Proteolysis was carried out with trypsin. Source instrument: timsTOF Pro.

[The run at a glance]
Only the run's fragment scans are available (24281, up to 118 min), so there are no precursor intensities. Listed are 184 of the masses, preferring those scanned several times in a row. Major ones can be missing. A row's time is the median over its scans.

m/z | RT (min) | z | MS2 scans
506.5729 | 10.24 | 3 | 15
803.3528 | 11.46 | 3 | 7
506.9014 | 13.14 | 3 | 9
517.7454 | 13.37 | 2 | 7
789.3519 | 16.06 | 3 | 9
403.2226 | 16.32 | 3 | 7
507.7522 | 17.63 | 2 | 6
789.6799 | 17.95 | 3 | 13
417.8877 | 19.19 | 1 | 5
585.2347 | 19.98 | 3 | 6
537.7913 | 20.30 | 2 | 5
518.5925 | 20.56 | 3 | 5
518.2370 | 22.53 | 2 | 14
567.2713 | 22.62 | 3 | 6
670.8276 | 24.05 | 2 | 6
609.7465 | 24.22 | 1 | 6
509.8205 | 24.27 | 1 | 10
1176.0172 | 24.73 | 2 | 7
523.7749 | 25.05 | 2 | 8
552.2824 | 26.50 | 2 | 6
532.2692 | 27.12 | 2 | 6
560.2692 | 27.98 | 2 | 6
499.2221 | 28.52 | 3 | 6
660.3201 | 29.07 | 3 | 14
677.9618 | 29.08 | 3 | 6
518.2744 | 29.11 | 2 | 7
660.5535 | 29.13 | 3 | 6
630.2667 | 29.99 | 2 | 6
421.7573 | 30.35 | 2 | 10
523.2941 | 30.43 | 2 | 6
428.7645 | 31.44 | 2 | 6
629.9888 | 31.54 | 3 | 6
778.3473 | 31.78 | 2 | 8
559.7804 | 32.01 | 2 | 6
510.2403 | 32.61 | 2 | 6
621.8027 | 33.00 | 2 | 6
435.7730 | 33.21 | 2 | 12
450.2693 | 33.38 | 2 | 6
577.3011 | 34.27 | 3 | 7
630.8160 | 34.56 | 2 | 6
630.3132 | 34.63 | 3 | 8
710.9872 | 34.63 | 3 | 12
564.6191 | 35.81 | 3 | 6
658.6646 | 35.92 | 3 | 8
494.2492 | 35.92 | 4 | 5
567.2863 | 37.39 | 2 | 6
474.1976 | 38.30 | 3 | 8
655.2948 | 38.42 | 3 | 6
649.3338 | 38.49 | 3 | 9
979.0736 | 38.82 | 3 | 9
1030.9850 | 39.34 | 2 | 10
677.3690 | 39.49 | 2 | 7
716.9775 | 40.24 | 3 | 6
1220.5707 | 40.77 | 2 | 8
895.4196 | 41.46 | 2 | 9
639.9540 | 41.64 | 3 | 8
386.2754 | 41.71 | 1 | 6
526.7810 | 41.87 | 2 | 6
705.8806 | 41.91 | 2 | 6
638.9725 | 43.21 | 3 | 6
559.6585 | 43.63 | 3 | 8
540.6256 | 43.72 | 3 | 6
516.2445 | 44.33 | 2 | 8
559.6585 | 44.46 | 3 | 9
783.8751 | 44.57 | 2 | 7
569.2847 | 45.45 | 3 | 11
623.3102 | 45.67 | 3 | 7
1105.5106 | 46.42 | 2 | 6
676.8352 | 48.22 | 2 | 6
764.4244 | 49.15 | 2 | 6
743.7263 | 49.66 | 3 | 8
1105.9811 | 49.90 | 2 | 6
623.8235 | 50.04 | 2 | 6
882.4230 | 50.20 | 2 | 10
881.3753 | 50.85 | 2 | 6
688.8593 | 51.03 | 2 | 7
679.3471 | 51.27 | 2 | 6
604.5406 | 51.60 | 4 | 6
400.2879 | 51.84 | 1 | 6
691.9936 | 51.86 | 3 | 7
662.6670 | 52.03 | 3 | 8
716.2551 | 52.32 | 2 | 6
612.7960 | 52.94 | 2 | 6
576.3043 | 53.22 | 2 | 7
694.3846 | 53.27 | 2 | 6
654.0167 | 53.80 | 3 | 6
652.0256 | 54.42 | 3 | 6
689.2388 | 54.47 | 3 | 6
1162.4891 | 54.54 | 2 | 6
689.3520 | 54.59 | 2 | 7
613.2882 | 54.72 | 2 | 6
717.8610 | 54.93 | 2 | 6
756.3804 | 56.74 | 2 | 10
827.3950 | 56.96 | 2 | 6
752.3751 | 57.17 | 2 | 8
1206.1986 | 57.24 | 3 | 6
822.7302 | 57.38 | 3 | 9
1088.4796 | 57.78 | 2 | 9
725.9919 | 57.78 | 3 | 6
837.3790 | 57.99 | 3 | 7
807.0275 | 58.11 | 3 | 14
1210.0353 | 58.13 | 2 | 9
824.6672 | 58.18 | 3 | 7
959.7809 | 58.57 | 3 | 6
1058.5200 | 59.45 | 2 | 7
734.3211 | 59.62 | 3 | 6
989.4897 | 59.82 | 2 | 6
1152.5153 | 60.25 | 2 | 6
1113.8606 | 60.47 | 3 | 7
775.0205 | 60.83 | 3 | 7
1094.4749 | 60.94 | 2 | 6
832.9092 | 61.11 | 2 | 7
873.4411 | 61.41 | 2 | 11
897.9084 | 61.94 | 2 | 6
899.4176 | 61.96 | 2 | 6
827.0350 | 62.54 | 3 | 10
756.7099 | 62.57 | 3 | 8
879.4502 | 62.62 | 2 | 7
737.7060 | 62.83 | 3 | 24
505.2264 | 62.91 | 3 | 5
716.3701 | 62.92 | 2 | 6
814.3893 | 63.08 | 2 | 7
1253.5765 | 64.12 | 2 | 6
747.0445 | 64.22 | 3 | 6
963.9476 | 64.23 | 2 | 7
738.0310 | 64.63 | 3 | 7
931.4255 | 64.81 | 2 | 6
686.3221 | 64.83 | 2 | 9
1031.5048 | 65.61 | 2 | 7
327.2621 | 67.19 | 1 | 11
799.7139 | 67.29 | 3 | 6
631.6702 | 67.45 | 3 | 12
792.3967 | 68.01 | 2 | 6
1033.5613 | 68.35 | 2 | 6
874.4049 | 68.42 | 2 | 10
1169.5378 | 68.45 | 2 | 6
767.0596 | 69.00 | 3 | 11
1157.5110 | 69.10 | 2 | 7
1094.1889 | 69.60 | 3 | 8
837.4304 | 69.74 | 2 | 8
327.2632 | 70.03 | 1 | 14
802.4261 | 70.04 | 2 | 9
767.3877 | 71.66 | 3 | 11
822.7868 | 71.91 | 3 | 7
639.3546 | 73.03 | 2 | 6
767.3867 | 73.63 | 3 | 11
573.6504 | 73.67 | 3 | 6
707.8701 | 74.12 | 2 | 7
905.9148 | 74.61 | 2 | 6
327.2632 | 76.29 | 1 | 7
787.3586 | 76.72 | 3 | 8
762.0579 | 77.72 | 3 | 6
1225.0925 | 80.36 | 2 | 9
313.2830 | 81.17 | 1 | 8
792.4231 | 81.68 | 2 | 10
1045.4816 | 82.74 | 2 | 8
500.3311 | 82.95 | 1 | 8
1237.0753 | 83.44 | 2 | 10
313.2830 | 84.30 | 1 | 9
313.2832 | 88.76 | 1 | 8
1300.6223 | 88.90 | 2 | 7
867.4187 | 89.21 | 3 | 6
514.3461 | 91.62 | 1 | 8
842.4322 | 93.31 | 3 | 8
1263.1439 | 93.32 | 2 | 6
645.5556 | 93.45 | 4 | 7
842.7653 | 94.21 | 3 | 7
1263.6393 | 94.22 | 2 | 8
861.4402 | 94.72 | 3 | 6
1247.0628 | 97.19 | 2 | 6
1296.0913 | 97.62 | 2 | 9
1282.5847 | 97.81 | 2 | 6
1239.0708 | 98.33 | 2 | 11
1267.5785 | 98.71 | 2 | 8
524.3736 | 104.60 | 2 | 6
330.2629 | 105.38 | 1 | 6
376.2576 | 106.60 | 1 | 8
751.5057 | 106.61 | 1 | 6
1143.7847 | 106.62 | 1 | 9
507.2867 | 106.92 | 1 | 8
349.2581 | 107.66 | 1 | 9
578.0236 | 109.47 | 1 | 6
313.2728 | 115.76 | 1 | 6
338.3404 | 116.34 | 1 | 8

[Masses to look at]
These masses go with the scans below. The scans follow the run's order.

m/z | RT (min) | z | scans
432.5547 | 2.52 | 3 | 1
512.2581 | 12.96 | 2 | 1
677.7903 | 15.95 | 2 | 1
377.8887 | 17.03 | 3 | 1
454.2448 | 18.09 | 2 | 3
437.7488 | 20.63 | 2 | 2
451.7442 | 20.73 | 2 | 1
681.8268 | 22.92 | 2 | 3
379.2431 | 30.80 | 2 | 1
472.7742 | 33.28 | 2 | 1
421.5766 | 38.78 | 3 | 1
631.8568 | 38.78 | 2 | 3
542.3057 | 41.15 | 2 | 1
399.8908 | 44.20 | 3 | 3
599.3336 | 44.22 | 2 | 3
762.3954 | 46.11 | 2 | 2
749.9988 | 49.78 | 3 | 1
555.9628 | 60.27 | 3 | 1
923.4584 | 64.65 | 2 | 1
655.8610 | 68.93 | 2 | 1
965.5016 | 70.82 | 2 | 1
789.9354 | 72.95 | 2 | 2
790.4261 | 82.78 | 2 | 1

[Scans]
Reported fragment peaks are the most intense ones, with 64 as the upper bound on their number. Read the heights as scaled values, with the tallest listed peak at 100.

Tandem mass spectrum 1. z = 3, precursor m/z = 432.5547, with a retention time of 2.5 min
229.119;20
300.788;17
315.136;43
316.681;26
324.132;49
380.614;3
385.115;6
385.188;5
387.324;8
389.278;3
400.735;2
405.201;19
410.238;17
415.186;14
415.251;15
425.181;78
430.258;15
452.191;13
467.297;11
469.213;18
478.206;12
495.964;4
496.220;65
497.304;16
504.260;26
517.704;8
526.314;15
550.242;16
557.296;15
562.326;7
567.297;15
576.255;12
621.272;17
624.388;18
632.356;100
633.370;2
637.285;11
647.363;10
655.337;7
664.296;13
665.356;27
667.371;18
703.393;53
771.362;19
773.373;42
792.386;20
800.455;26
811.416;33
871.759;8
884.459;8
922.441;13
Candidate sequences:
  HADTAPAKVEEK (confidence 99%)
Annotated peaks:
- 229.119: internal-VE
- 316.681: y5++
- 324.132: b3
- 400.735: y7++
- 405.201: y3
- 425.181: b4
- 478.206: b5-H2O
- 496.220: b5
- 504.260: y4
- 632.356: y5
- 664.296: b7
- 703.393: y6
- 792.386: b8
- 800.455: y7

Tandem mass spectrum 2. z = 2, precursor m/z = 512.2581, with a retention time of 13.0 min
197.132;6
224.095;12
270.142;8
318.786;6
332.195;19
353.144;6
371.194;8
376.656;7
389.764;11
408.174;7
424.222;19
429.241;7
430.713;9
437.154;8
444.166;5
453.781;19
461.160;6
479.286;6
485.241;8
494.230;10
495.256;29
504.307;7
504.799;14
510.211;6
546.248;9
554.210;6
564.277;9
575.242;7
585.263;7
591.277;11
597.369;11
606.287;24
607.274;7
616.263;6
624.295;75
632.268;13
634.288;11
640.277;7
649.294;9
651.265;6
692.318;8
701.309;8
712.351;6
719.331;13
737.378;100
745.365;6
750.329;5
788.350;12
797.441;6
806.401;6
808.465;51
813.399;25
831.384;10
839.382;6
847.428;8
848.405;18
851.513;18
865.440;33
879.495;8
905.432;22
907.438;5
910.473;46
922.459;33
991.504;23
Candidate sequences:
  TGQLEYNAK (confidence 99%)
Annotated peaks:
- 332.195: y3
- 371.194: internal-QLE
- 424.222: y7-H2O++
- 495.256: y4
- 606.287: y5-H2O
- 607.274: y5-NH3
- 624.295: y5
- 692.318: b6
- 737.378: y6
- 788.350: b7-H2O
- 847.428: y7-H2O
- 848.405: y7-NH3
- 865.440: y7
- 905.432: y8-NH3
- 922.459: y8

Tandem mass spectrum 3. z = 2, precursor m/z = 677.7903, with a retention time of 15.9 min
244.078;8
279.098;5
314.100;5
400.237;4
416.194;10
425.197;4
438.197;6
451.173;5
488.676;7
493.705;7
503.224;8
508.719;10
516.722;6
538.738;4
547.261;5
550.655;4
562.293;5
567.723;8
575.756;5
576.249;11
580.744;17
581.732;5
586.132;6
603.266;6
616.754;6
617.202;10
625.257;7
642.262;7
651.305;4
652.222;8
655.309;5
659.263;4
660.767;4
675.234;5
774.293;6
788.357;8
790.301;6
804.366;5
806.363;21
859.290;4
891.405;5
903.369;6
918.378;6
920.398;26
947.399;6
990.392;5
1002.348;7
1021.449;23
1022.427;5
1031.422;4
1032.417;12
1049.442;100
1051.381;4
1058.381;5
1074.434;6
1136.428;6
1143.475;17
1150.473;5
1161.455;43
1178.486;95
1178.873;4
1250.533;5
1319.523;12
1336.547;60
Candidate sequences:
  LERYDENEEAS (confidence 99%)
Annotated peaks:
- 562.293: b4
- 580.744: b9-H2O++
- 616.754: b10-NH3++
- 788.357: b6-H2O
- 806.363: b6
- 903.369: b7-NH3
- 920.398: b7
- 1021.449: a8
- 1032.417: b8-NH3
- 1049.442: b8
- 1161.455: b9-NH3
- 1178.486: b9

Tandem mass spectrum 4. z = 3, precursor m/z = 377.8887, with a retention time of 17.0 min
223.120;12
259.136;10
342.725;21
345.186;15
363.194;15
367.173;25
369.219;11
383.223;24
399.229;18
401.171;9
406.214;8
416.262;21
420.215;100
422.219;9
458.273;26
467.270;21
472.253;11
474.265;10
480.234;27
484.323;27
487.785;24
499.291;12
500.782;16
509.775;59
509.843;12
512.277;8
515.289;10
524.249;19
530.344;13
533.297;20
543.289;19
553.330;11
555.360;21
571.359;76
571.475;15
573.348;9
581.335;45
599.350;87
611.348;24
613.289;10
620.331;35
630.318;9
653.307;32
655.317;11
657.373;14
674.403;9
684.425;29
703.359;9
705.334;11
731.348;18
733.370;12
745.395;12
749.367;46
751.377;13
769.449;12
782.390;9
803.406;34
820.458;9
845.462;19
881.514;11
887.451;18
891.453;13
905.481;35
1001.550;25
Candidate sequences:
  LIRESLGSTR (confidence 99%)
Annotated peaks:
- 259.136: y2-NH3
- 345.186: y3-H2O
- 363.194: y3
- 399.229: internal-IRE
- 420.215: y4
- 500.782: y9-H2O++
- 509.775: y9++
- 515.289: y5-H2O
- 533.297: y5
- 581.335: b5-H2O
- 599.350: b5
- 620.331: y6
- 731.348: y7-H2O
- 749.367: y7
- 769.449: b7
- 887.451: y8-H2O
- 905.481: y8

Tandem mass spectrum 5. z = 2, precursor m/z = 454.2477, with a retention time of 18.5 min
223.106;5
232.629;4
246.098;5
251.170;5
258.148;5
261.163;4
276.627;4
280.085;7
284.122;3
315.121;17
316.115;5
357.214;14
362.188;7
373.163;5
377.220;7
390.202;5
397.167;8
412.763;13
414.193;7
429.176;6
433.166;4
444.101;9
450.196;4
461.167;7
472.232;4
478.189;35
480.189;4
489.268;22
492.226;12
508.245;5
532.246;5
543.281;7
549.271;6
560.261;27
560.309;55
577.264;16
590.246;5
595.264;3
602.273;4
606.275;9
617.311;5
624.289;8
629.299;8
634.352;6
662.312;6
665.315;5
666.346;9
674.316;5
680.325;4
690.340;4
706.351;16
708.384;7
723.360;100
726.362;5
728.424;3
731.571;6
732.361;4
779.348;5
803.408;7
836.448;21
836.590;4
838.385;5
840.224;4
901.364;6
Candidate sequences:
  ALYANEVK (confidence 99%)
Annotated peaks:
- 357.214: y3-H2O
- 362.188: y6++
- 472.232: y4-NH3
- 489.268: y4
- 543.281: y5-NH3
- 560.309: y5
- 662.312: b6
- 706.351: y6-NH3
- 723.360: y6
- 836.448: y7

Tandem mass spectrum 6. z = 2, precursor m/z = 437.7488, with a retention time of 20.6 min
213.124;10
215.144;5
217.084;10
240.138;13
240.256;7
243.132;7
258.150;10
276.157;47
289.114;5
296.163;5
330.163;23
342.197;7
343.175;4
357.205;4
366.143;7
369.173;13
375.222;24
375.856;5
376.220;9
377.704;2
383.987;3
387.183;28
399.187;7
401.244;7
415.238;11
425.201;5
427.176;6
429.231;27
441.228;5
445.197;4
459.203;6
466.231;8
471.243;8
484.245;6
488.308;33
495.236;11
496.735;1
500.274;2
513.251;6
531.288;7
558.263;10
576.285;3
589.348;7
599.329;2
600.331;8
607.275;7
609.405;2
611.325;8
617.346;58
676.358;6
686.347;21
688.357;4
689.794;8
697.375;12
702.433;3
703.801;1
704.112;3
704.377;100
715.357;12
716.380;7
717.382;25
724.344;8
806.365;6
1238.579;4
Candidate sequences:
  [+57.0215]-LSEIVEK (confidence 90%)
Annotated peaks:
- 240.138: b2-H2O
- 243.132: internal-EI
- 258.150: b2
- 276.157: y2
- 330.163: internal-SEI
- 369.173: b3-H2O
- 375.222: y3
- 387.183: b3
- 429.231: p-NH3++
- 471.243: internal-EIVE
- 488.308: y4
- 500.274: b4
- 599.329: b5
- 600.331: y5-NH3
- 617.346: y5
- 704.377: y6

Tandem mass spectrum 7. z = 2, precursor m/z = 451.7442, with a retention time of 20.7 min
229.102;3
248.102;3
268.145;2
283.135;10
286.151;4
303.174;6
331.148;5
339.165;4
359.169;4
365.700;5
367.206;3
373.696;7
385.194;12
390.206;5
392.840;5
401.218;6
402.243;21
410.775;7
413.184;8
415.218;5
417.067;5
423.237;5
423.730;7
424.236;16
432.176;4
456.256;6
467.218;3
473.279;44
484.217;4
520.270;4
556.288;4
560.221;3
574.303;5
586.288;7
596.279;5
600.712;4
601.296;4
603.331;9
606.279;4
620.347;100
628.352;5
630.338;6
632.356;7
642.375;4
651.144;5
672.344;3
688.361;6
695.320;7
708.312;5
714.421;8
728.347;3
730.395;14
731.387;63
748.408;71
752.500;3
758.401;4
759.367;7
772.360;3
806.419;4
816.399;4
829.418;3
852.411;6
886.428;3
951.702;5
Candidate sequences:
  GPQFAVQR (confidence 99%)
Annotated peaks:
- 283.135: b3
- 286.151: y2-NH3
- 303.174: y2
- 402.243: y3
- 413.184: b4-NH3
- 423.237: y7++
- 456.256: y4-NH3
- 473.279: y4
- 484.217: b5-NH3
- 603.331: y5-NH3
- 620.347: y5
- 731.387: y6-NH3
- 748.408: y6

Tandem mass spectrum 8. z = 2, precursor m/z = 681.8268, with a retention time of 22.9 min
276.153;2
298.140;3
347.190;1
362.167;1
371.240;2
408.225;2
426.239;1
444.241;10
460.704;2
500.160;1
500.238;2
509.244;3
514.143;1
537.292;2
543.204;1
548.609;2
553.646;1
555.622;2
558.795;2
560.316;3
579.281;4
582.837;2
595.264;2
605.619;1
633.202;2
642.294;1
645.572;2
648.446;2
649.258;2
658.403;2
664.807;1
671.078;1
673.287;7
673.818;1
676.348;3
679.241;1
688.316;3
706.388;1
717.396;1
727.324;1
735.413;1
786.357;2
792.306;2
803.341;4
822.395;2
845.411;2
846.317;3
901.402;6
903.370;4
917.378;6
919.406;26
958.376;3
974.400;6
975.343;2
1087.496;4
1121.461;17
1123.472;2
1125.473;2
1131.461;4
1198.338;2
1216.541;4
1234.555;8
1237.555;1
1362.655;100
Candidate sequences:
  KLFGNDEDPAEK (confidence 99%)
Annotated peaks:
- 276.153: y2
- 298.140: internal-PAE
- 347.190: y3
- 371.240: b3-H2O
- 444.241: y4
- 560.316: b5
- 688.316: y6
- 803.341: y7
- 901.402: b8-H2O
- 917.378: y8
- 919.406: b8
- 974.400: y9
- 1087.496: b10
- 1121.461: y10
- 1216.541: b11
- 1234.555: y11

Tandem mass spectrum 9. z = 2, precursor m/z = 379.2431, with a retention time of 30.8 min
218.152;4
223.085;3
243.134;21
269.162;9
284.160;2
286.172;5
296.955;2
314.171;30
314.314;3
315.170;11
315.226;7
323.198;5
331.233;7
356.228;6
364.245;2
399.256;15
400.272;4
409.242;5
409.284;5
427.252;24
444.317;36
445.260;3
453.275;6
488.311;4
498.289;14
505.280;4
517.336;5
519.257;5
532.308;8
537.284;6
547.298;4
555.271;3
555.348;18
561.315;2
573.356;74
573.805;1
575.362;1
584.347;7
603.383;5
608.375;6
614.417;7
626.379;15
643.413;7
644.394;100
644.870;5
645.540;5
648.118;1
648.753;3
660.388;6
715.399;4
Candidate sequences:
  LAELLAK (confidence 98%)
Annotated peaks:
- 218.152: y2
- 243.134: internal-EL
- 286.172: a3
- 314.171: b3
- 331.233: y3
- 399.256: a4
- 409.242: b4-H2O
- 427.252: b4
- 444.317: y4
- 555.348: y5-H2O
- 573.356: y5
- 626.379: y6-H2O
- 644.394: y6

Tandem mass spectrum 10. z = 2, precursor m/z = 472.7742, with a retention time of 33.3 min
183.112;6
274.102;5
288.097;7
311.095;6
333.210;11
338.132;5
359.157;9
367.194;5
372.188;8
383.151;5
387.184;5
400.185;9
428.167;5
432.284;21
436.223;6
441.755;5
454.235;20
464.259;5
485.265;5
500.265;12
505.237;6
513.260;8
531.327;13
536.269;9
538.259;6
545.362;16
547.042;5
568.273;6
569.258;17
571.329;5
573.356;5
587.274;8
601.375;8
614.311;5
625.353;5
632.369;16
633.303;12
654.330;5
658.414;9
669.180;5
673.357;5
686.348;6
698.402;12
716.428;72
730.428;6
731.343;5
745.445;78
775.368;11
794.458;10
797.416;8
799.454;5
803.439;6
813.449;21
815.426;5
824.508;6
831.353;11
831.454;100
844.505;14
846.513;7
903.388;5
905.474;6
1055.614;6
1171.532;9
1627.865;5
Candidate sequences:
  LDGNLVSVK (confidence 99%)
Annotated peaks:
- 333.210: y3
- 372.188: a4
- 383.151: b4-NH3
- 400.185: b4
- 432.284: y4
- 464.259: p-NH3++
- 513.260: b5
- 545.362: y5
- 716.428: y7
- 813.449: y8-H2O
- 831.454: y8

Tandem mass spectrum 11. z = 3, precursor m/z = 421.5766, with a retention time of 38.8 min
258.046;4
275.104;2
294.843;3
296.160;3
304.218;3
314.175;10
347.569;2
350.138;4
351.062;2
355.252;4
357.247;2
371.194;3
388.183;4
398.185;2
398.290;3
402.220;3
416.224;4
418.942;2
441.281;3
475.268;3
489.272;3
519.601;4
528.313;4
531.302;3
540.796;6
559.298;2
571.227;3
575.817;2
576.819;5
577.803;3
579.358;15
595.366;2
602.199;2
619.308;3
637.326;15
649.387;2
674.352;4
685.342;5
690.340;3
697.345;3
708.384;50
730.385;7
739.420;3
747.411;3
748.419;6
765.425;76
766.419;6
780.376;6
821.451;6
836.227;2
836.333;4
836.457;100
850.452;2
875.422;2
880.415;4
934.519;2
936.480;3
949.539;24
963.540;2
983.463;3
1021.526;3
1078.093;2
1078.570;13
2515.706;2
Candidate sequences:
  LAEIAGEYLRK (confidence 99%)
Annotated peaks:
- 296.160: b3-H2O
- 314.175: b3
- 475.268: y8++
- 579.358: y4
- 747.411: y6-H2O
- 765.425: y6
- 836.457: y7
- 949.539: y8
- 1078.570: y9

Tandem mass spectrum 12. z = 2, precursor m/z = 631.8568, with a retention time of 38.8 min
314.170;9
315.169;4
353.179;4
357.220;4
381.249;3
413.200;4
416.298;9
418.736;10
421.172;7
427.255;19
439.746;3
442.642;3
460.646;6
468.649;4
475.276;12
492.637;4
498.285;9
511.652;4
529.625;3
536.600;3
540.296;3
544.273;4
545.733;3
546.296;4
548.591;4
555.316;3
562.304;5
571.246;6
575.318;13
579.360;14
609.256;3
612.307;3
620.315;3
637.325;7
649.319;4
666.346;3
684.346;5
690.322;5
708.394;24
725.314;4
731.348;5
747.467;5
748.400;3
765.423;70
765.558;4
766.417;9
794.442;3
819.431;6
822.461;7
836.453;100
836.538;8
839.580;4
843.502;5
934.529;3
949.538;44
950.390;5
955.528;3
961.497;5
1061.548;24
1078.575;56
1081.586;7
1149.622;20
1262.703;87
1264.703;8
Same neutral mass as scan 11, at another charge and at about the same time. Recurring here: that scan's b3, y4, y6, y7, y8, y8++ and y9.
Candidate sequences:
  LAEIAGEYLRK (confidence 99%)
Annotated peaks:
- 314.170: b3
- 416.298: y3
- 418.736: y7++
- 421.172: internal-AGEY
- 427.255: b4
- 475.276: y8++
- 498.285: b5
- 555.316: b6
- 575.318: y10++
- 579.360: y4
- 666.346: b7-H2O
- 684.346: b7
- 708.394: y5
- 748.400: y6-NH3
- 765.423: y6
- 819.431: y7-NH3
- 836.453: y7
- 949.538: y8
- 1061.548: y9-NH3
- 1078.575: y9
- 1149.622: y10
- 1262.703: p

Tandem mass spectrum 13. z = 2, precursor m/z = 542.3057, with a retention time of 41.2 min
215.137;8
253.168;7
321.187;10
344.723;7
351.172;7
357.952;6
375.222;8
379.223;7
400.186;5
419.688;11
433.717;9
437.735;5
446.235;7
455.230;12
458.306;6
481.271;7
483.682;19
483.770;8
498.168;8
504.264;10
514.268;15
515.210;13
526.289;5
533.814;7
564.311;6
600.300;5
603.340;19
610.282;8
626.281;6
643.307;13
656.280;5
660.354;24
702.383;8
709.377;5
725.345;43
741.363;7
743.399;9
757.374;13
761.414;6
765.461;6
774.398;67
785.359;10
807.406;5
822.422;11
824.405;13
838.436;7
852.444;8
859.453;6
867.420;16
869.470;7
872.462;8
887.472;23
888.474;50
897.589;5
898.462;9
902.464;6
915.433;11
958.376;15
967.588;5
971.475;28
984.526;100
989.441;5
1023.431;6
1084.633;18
Candidate sequences:
  VPLNGVEDLK (confidence 99%)
Annotated peaks:
- 375.222: y3
- 481.271: b5
- 483.770: y9-H2O++
- 504.264: y4
- 603.340: y5
- 660.354: y6
- 709.377: b7
- 757.374: y7-NH3
- 774.398: y7
- 824.405: b8
- 869.470: y8-H2O
- 887.472: y8
- 984.526: y9

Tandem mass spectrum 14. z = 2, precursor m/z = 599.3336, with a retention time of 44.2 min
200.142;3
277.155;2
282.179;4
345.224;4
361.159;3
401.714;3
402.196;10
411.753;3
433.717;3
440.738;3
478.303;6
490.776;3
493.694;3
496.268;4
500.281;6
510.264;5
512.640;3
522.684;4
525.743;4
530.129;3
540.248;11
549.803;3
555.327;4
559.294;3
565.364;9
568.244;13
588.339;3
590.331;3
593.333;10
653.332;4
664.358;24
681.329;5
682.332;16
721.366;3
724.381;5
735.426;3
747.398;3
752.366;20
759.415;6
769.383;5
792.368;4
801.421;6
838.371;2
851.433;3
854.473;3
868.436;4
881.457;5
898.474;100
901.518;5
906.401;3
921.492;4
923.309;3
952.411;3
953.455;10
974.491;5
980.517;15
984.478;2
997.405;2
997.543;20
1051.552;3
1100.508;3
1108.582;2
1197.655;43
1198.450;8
Candidate sequences:
  VTVPHADFLAK (confidence 99%)
Annotated peaks:
- 282.179: b3-H2O
- 440.738: y8-H2O++
- 478.303: y4
- 549.803: y10++
- 590.331: p-H2O++
- 593.333: y5
- 664.358: y6
- 681.329: internal-PHADFL
- 801.421: y7
- 881.457: y8-NH3
- 898.474: y8
- 980.517: b9
- 997.543: y9
- 1051.552: b10
- 1197.655: p

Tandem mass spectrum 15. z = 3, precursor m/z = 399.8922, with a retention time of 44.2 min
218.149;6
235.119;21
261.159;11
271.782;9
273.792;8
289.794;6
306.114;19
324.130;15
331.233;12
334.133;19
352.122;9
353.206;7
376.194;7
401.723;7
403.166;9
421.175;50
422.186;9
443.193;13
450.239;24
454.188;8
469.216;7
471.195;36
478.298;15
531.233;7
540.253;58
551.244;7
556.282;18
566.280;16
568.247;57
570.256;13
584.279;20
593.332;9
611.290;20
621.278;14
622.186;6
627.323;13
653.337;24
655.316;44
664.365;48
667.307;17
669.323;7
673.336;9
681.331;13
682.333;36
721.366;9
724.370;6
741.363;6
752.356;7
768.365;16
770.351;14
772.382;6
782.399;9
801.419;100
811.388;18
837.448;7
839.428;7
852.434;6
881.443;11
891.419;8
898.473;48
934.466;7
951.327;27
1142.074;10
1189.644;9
Same neutral mass as scan 14, in a different charge state and at about the same time. The peaks in common include scan 14's y4, y5, y6, y7 and y8.
Candidate sequences:
  VTVPHADFLAK (confidence 99%)
Annotated peaks:
- 218.149: y2
- 324.130: internal-HAD
- 331.233: y3
- 471.195: internal-HADF
- 478.298: y4
- 568.247: internal-PHADF
- 593.332: y5
- 664.365: y6
- 681.331: internal-PHADFL
- 801.419: y7
- 881.443: y8-NH3
- 898.473: y8

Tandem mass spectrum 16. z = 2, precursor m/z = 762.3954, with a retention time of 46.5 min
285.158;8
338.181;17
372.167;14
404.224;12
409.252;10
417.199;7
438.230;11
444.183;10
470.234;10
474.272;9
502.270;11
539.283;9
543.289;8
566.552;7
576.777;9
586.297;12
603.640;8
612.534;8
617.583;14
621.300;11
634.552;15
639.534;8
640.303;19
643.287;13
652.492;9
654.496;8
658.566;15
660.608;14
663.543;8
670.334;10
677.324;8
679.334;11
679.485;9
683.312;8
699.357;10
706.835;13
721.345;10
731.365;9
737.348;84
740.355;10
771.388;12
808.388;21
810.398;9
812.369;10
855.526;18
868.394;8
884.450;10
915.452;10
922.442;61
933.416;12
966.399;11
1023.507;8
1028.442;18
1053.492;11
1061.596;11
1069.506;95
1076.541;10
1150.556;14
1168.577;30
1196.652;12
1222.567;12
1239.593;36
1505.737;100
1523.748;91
Candidate sequences:
  QGVAVFNAPYSNTR (confidence 90%)
Annotated peaks:
- 285.158: b3
- 338.181: b4-H2O
- 438.230: b5-NH3
- 640.303: y5
- 699.357: b7-NH3
- 737.348: y6
- 808.388: y7
- 884.450: b9
- 922.442: y8
- 1069.506: y9
- 1150.556: y10-H2O
- 1168.577: y10
- 1222.567: y11-NH3
- 1239.593: y11
- 1523.748: p

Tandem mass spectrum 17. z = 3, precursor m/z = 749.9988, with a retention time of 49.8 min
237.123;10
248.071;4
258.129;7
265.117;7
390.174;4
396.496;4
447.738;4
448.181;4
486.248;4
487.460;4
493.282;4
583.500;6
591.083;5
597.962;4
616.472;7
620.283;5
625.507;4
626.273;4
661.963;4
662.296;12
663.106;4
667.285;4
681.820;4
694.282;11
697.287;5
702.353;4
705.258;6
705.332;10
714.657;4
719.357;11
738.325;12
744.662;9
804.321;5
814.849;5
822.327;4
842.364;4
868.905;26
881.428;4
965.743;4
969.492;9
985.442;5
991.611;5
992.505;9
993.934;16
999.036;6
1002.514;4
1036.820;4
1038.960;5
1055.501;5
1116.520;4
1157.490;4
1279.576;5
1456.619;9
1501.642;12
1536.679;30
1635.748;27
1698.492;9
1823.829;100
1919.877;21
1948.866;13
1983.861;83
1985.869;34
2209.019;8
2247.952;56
Candidate sequences:
  TYC[+57.0215]STVGAEYM[+15.9949]HIVDTQEK (confidence 99%)
Annotated peaks:
- 237.123: a2
- 265.117: b2
- 448.181: internal-C[+57.0215]STV
- 620.283: y5
- 694.282: b6-H2O
- 719.357: y6
- 814.849: b14++
- 822.327: b8-H2O
- 868.905: y15++
- 969.492: y8
- 1116.520: y9
- 1279.576: y10
- 1536.679: y13
- 1635.748: y14
- 1823.829: y16
- 1983.861: y17

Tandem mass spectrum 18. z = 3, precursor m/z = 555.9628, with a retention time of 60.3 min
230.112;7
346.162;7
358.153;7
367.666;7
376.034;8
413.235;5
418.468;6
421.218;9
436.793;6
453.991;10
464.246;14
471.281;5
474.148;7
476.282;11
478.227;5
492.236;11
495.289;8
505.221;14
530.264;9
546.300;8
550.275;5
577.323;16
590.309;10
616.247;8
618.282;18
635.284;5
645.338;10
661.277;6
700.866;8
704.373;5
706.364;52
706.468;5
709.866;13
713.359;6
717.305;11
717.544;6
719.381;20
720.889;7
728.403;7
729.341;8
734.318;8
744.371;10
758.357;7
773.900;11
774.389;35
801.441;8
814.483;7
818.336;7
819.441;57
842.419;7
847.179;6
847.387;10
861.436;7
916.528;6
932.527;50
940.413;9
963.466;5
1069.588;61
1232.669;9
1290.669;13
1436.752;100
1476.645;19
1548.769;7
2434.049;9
Candidate sequences:
  TQFGYHLLEITSRT (confidence 90%)
Annotated peaks:
- 230.112: b2
- 346.162: y3-NH3
- 367.666: b6++
- 464.246: y4
- 550.275: p-NH3+++
- 577.323: y5
- 645.338: y11++
- 706.364: y6
- 709.866: y12-H2O++
- 717.305: b6-NH3
- 734.318: b6
- 773.900: b13++
- 774.389: y13-NH3++
- 801.441: y7-H2O
- 819.441: y7
- 847.387: b7
- 932.527: y8
- 1069.588: y9
- 1232.669: y10
- 1436.752: y12

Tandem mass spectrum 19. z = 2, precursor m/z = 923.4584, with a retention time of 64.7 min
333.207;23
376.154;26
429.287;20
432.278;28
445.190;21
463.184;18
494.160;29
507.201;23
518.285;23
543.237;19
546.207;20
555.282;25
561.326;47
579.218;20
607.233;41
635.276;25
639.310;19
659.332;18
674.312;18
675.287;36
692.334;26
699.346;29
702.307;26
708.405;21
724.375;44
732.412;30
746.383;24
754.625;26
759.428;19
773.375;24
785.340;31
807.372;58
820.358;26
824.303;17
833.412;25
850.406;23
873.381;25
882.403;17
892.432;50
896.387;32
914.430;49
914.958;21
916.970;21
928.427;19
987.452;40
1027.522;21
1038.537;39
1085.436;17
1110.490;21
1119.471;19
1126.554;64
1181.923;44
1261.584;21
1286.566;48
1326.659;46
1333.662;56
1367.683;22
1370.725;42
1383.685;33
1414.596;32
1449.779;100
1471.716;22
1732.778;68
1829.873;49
Candidate sequences:
  IM[+15.9949]DSGSLSTDVYEVVSK (confidence 90%)
Annotated peaks:
- 333.207: y3
- 376.154: b3
- 432.278: y4
- 463.184: b4
- 507.201: internal-DVYE
- 543.237: b6-CH4SO
- 555.282: y10-NH3++
- 561.326: y5
- 607.233: b6
- 692.334: y13++
- 702.307: b7-H2O
- 724.375: y6
- 914.430: p-H2O++
- 1126.554: y10
- 1326.659: y12
- 1383.685: y13
- 1414.596: b13
- 1732.778: y16

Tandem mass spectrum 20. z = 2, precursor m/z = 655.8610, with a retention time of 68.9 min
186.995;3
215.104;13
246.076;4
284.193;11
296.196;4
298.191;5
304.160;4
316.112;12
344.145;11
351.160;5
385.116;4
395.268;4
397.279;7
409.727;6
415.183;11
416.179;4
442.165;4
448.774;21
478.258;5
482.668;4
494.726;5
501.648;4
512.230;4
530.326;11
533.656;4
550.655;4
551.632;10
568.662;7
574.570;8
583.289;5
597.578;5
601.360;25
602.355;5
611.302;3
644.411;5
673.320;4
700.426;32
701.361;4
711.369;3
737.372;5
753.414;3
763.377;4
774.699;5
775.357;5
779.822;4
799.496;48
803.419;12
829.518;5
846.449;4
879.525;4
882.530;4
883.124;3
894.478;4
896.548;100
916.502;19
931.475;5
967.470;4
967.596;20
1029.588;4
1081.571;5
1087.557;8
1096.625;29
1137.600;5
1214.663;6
Candidate sequences:
  VDEAPVVALIER (confidence 99%)
Annotated peaks:
- 215.104: b2
- 284.193: internal-VAL
- 296.196: internal-PVV
- 304.160: y2
- 316.112: internal-DEA
- 344.145: b3
- 397.279: internal-VALI
- 415.183: b4
- 448.774: y8++
- 512.230: b5
- 530.326: y4
- 601.360: y5
- 611.302: b6
- 700.426: y6
- 763.377: b8-H2O
- 799.496: y7
- 879.525: y8-NH3
- 894.478: b9
- 896.548: y8
- 967.596: y9
- 1096.625: y10

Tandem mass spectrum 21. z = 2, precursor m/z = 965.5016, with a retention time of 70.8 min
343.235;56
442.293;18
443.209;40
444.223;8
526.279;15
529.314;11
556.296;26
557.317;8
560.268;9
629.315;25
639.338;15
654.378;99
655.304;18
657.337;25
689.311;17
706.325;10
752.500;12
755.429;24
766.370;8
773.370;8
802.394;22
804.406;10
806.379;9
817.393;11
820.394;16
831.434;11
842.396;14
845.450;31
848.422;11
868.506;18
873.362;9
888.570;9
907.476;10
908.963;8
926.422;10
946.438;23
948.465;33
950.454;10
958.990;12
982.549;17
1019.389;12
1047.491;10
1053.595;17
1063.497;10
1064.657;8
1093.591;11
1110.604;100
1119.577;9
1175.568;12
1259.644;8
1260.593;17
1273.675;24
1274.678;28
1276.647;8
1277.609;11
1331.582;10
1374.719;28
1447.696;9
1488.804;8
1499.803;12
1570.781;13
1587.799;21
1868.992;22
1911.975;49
Candidate sequences:
  LEAELTYGANLTPDVPVK (confidence 99%)
Annotated peaks:
- 343.235: y3
- 442.293: y4
- 443.209: b4
- 556.296: b5
- 557.317: y5
- 639.338: b6-H2O
- 654.378: y6
- 657.337: b6
- 755.429: y7
- 802.394: b7-H2O
- 820.394: b7
- 868.506: y8
- 908.963: y17++
- 948.465: b9
- 982.549: y9
- 1053.595: y10
- 1093.591: y11-NH3
- 1110.604: y11
- 1175.568: b11
- 1273.675: y12
- 1274.678: y12 M+1
- 1276.647: b12
- 1374.719: y13
- 1570.781: b15-NH3
- 1587.799: b15

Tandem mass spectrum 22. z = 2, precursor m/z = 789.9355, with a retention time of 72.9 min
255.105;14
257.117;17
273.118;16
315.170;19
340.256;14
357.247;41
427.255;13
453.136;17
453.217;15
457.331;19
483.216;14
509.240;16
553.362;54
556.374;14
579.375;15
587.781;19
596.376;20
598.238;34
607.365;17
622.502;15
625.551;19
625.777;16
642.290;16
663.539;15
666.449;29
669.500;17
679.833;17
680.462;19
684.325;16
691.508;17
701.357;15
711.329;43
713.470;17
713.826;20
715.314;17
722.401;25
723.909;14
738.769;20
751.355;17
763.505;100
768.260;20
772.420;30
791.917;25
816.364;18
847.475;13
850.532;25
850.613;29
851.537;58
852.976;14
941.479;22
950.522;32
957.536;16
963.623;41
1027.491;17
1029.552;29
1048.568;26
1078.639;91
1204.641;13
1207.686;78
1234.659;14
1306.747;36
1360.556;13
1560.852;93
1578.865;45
Candidate sequences:
  NGTVEDLSPIPVPIK (confidence 99%)
Annotated peaks:
- 255.105: b3-H2O
- 273.118: b3
- 357.247: y3
- 483.216: b5-H2O
- 553.362: y5
- 598.238: b6-H2O
- 666.449: y6
- 711.329: b7-H2O
- 723.909: y14-H2O++
- 763.505: y7
- 816.364: b8
- 850.532: y8
- 963.623: y9
- 1078.639: y10
- 1207.686: y11
- 1306.747: y12
- 1578.865: p

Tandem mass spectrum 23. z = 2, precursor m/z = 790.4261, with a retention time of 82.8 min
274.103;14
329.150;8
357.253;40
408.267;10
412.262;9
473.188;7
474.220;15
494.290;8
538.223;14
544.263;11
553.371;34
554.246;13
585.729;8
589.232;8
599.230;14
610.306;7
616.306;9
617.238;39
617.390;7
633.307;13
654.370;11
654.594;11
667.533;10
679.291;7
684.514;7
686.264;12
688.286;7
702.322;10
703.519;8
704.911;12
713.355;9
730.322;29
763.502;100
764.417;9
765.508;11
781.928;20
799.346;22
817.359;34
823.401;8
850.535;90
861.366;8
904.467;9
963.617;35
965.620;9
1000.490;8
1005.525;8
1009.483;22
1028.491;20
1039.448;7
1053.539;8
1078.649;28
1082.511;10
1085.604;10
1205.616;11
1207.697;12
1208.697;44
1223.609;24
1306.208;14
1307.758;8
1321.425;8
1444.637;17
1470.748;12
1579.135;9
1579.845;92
Against scan 22, the neutral mass is about 0.98 Da heavier. Recurring here: scan 22's y3, y5, y7, y8, y9, y10 and y11. Moved by the same mass: that scan's b3 to 274.103, b8 to 817.359.
Candidate sequences:
  N[+0.9840]GTVEDLSPIPVPIK (confidence 98%)
Annotated peaks:
- 274.103: b3
- 357.253: y3
- 553.371: y5
- 599.230: b6-H2O
- 617.238: b6
- 730.322: b7
- 763.502: y7
- 781.928: p-NH3++
- 799.346: b8-H2O
- 817.359: b8
- 850.535: y8
- 963.617: y9
- 1009.483: b10-H2O
- 1078.649: y10
- 1205.616: b12-H2O
- 1207.697: y11
- 1223.609: b12
- 1579.845: p

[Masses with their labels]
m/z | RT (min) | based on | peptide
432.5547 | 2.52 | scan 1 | HADTAPAKVEEK
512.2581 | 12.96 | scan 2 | TGQLEYNAK
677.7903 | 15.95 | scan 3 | LERYDENEEAS
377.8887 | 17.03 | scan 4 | LIRESLGSTR
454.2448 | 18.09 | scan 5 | ALYANEVK
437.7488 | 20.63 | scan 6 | [+57.0215]-LSEIVEK
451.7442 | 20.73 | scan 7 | GPQFAVQR
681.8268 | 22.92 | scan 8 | KLFGNDEDPAEK
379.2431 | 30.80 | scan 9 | LAELLAK
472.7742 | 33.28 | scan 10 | LDGNLVSVK
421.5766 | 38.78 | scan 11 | LAEIAGEYLRK
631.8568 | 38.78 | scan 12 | LAEIAGEYLRK
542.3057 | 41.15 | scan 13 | VPLNGVEDLK
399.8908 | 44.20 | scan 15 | VTVPHADFLAK
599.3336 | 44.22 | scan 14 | VTVPHADFLAK
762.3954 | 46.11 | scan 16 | QGVAVFNAPYSNTR
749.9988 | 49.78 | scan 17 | TYC[+57.0215]STVGAEYM[+15.9949]HIVDTQEK
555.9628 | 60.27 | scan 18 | TQFGYHLLEITSRT
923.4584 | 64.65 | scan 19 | IM[+15.9949]DSGSLSTDVYEVVSK
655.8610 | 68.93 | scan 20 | VDEAPVVALIER
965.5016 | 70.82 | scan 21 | LEAELTYGANLTPDVPVK
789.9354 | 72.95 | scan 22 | NGTVEDLSPIPVPIK
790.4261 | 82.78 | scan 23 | N[+0.9840]GTVEDLSPIPVPIK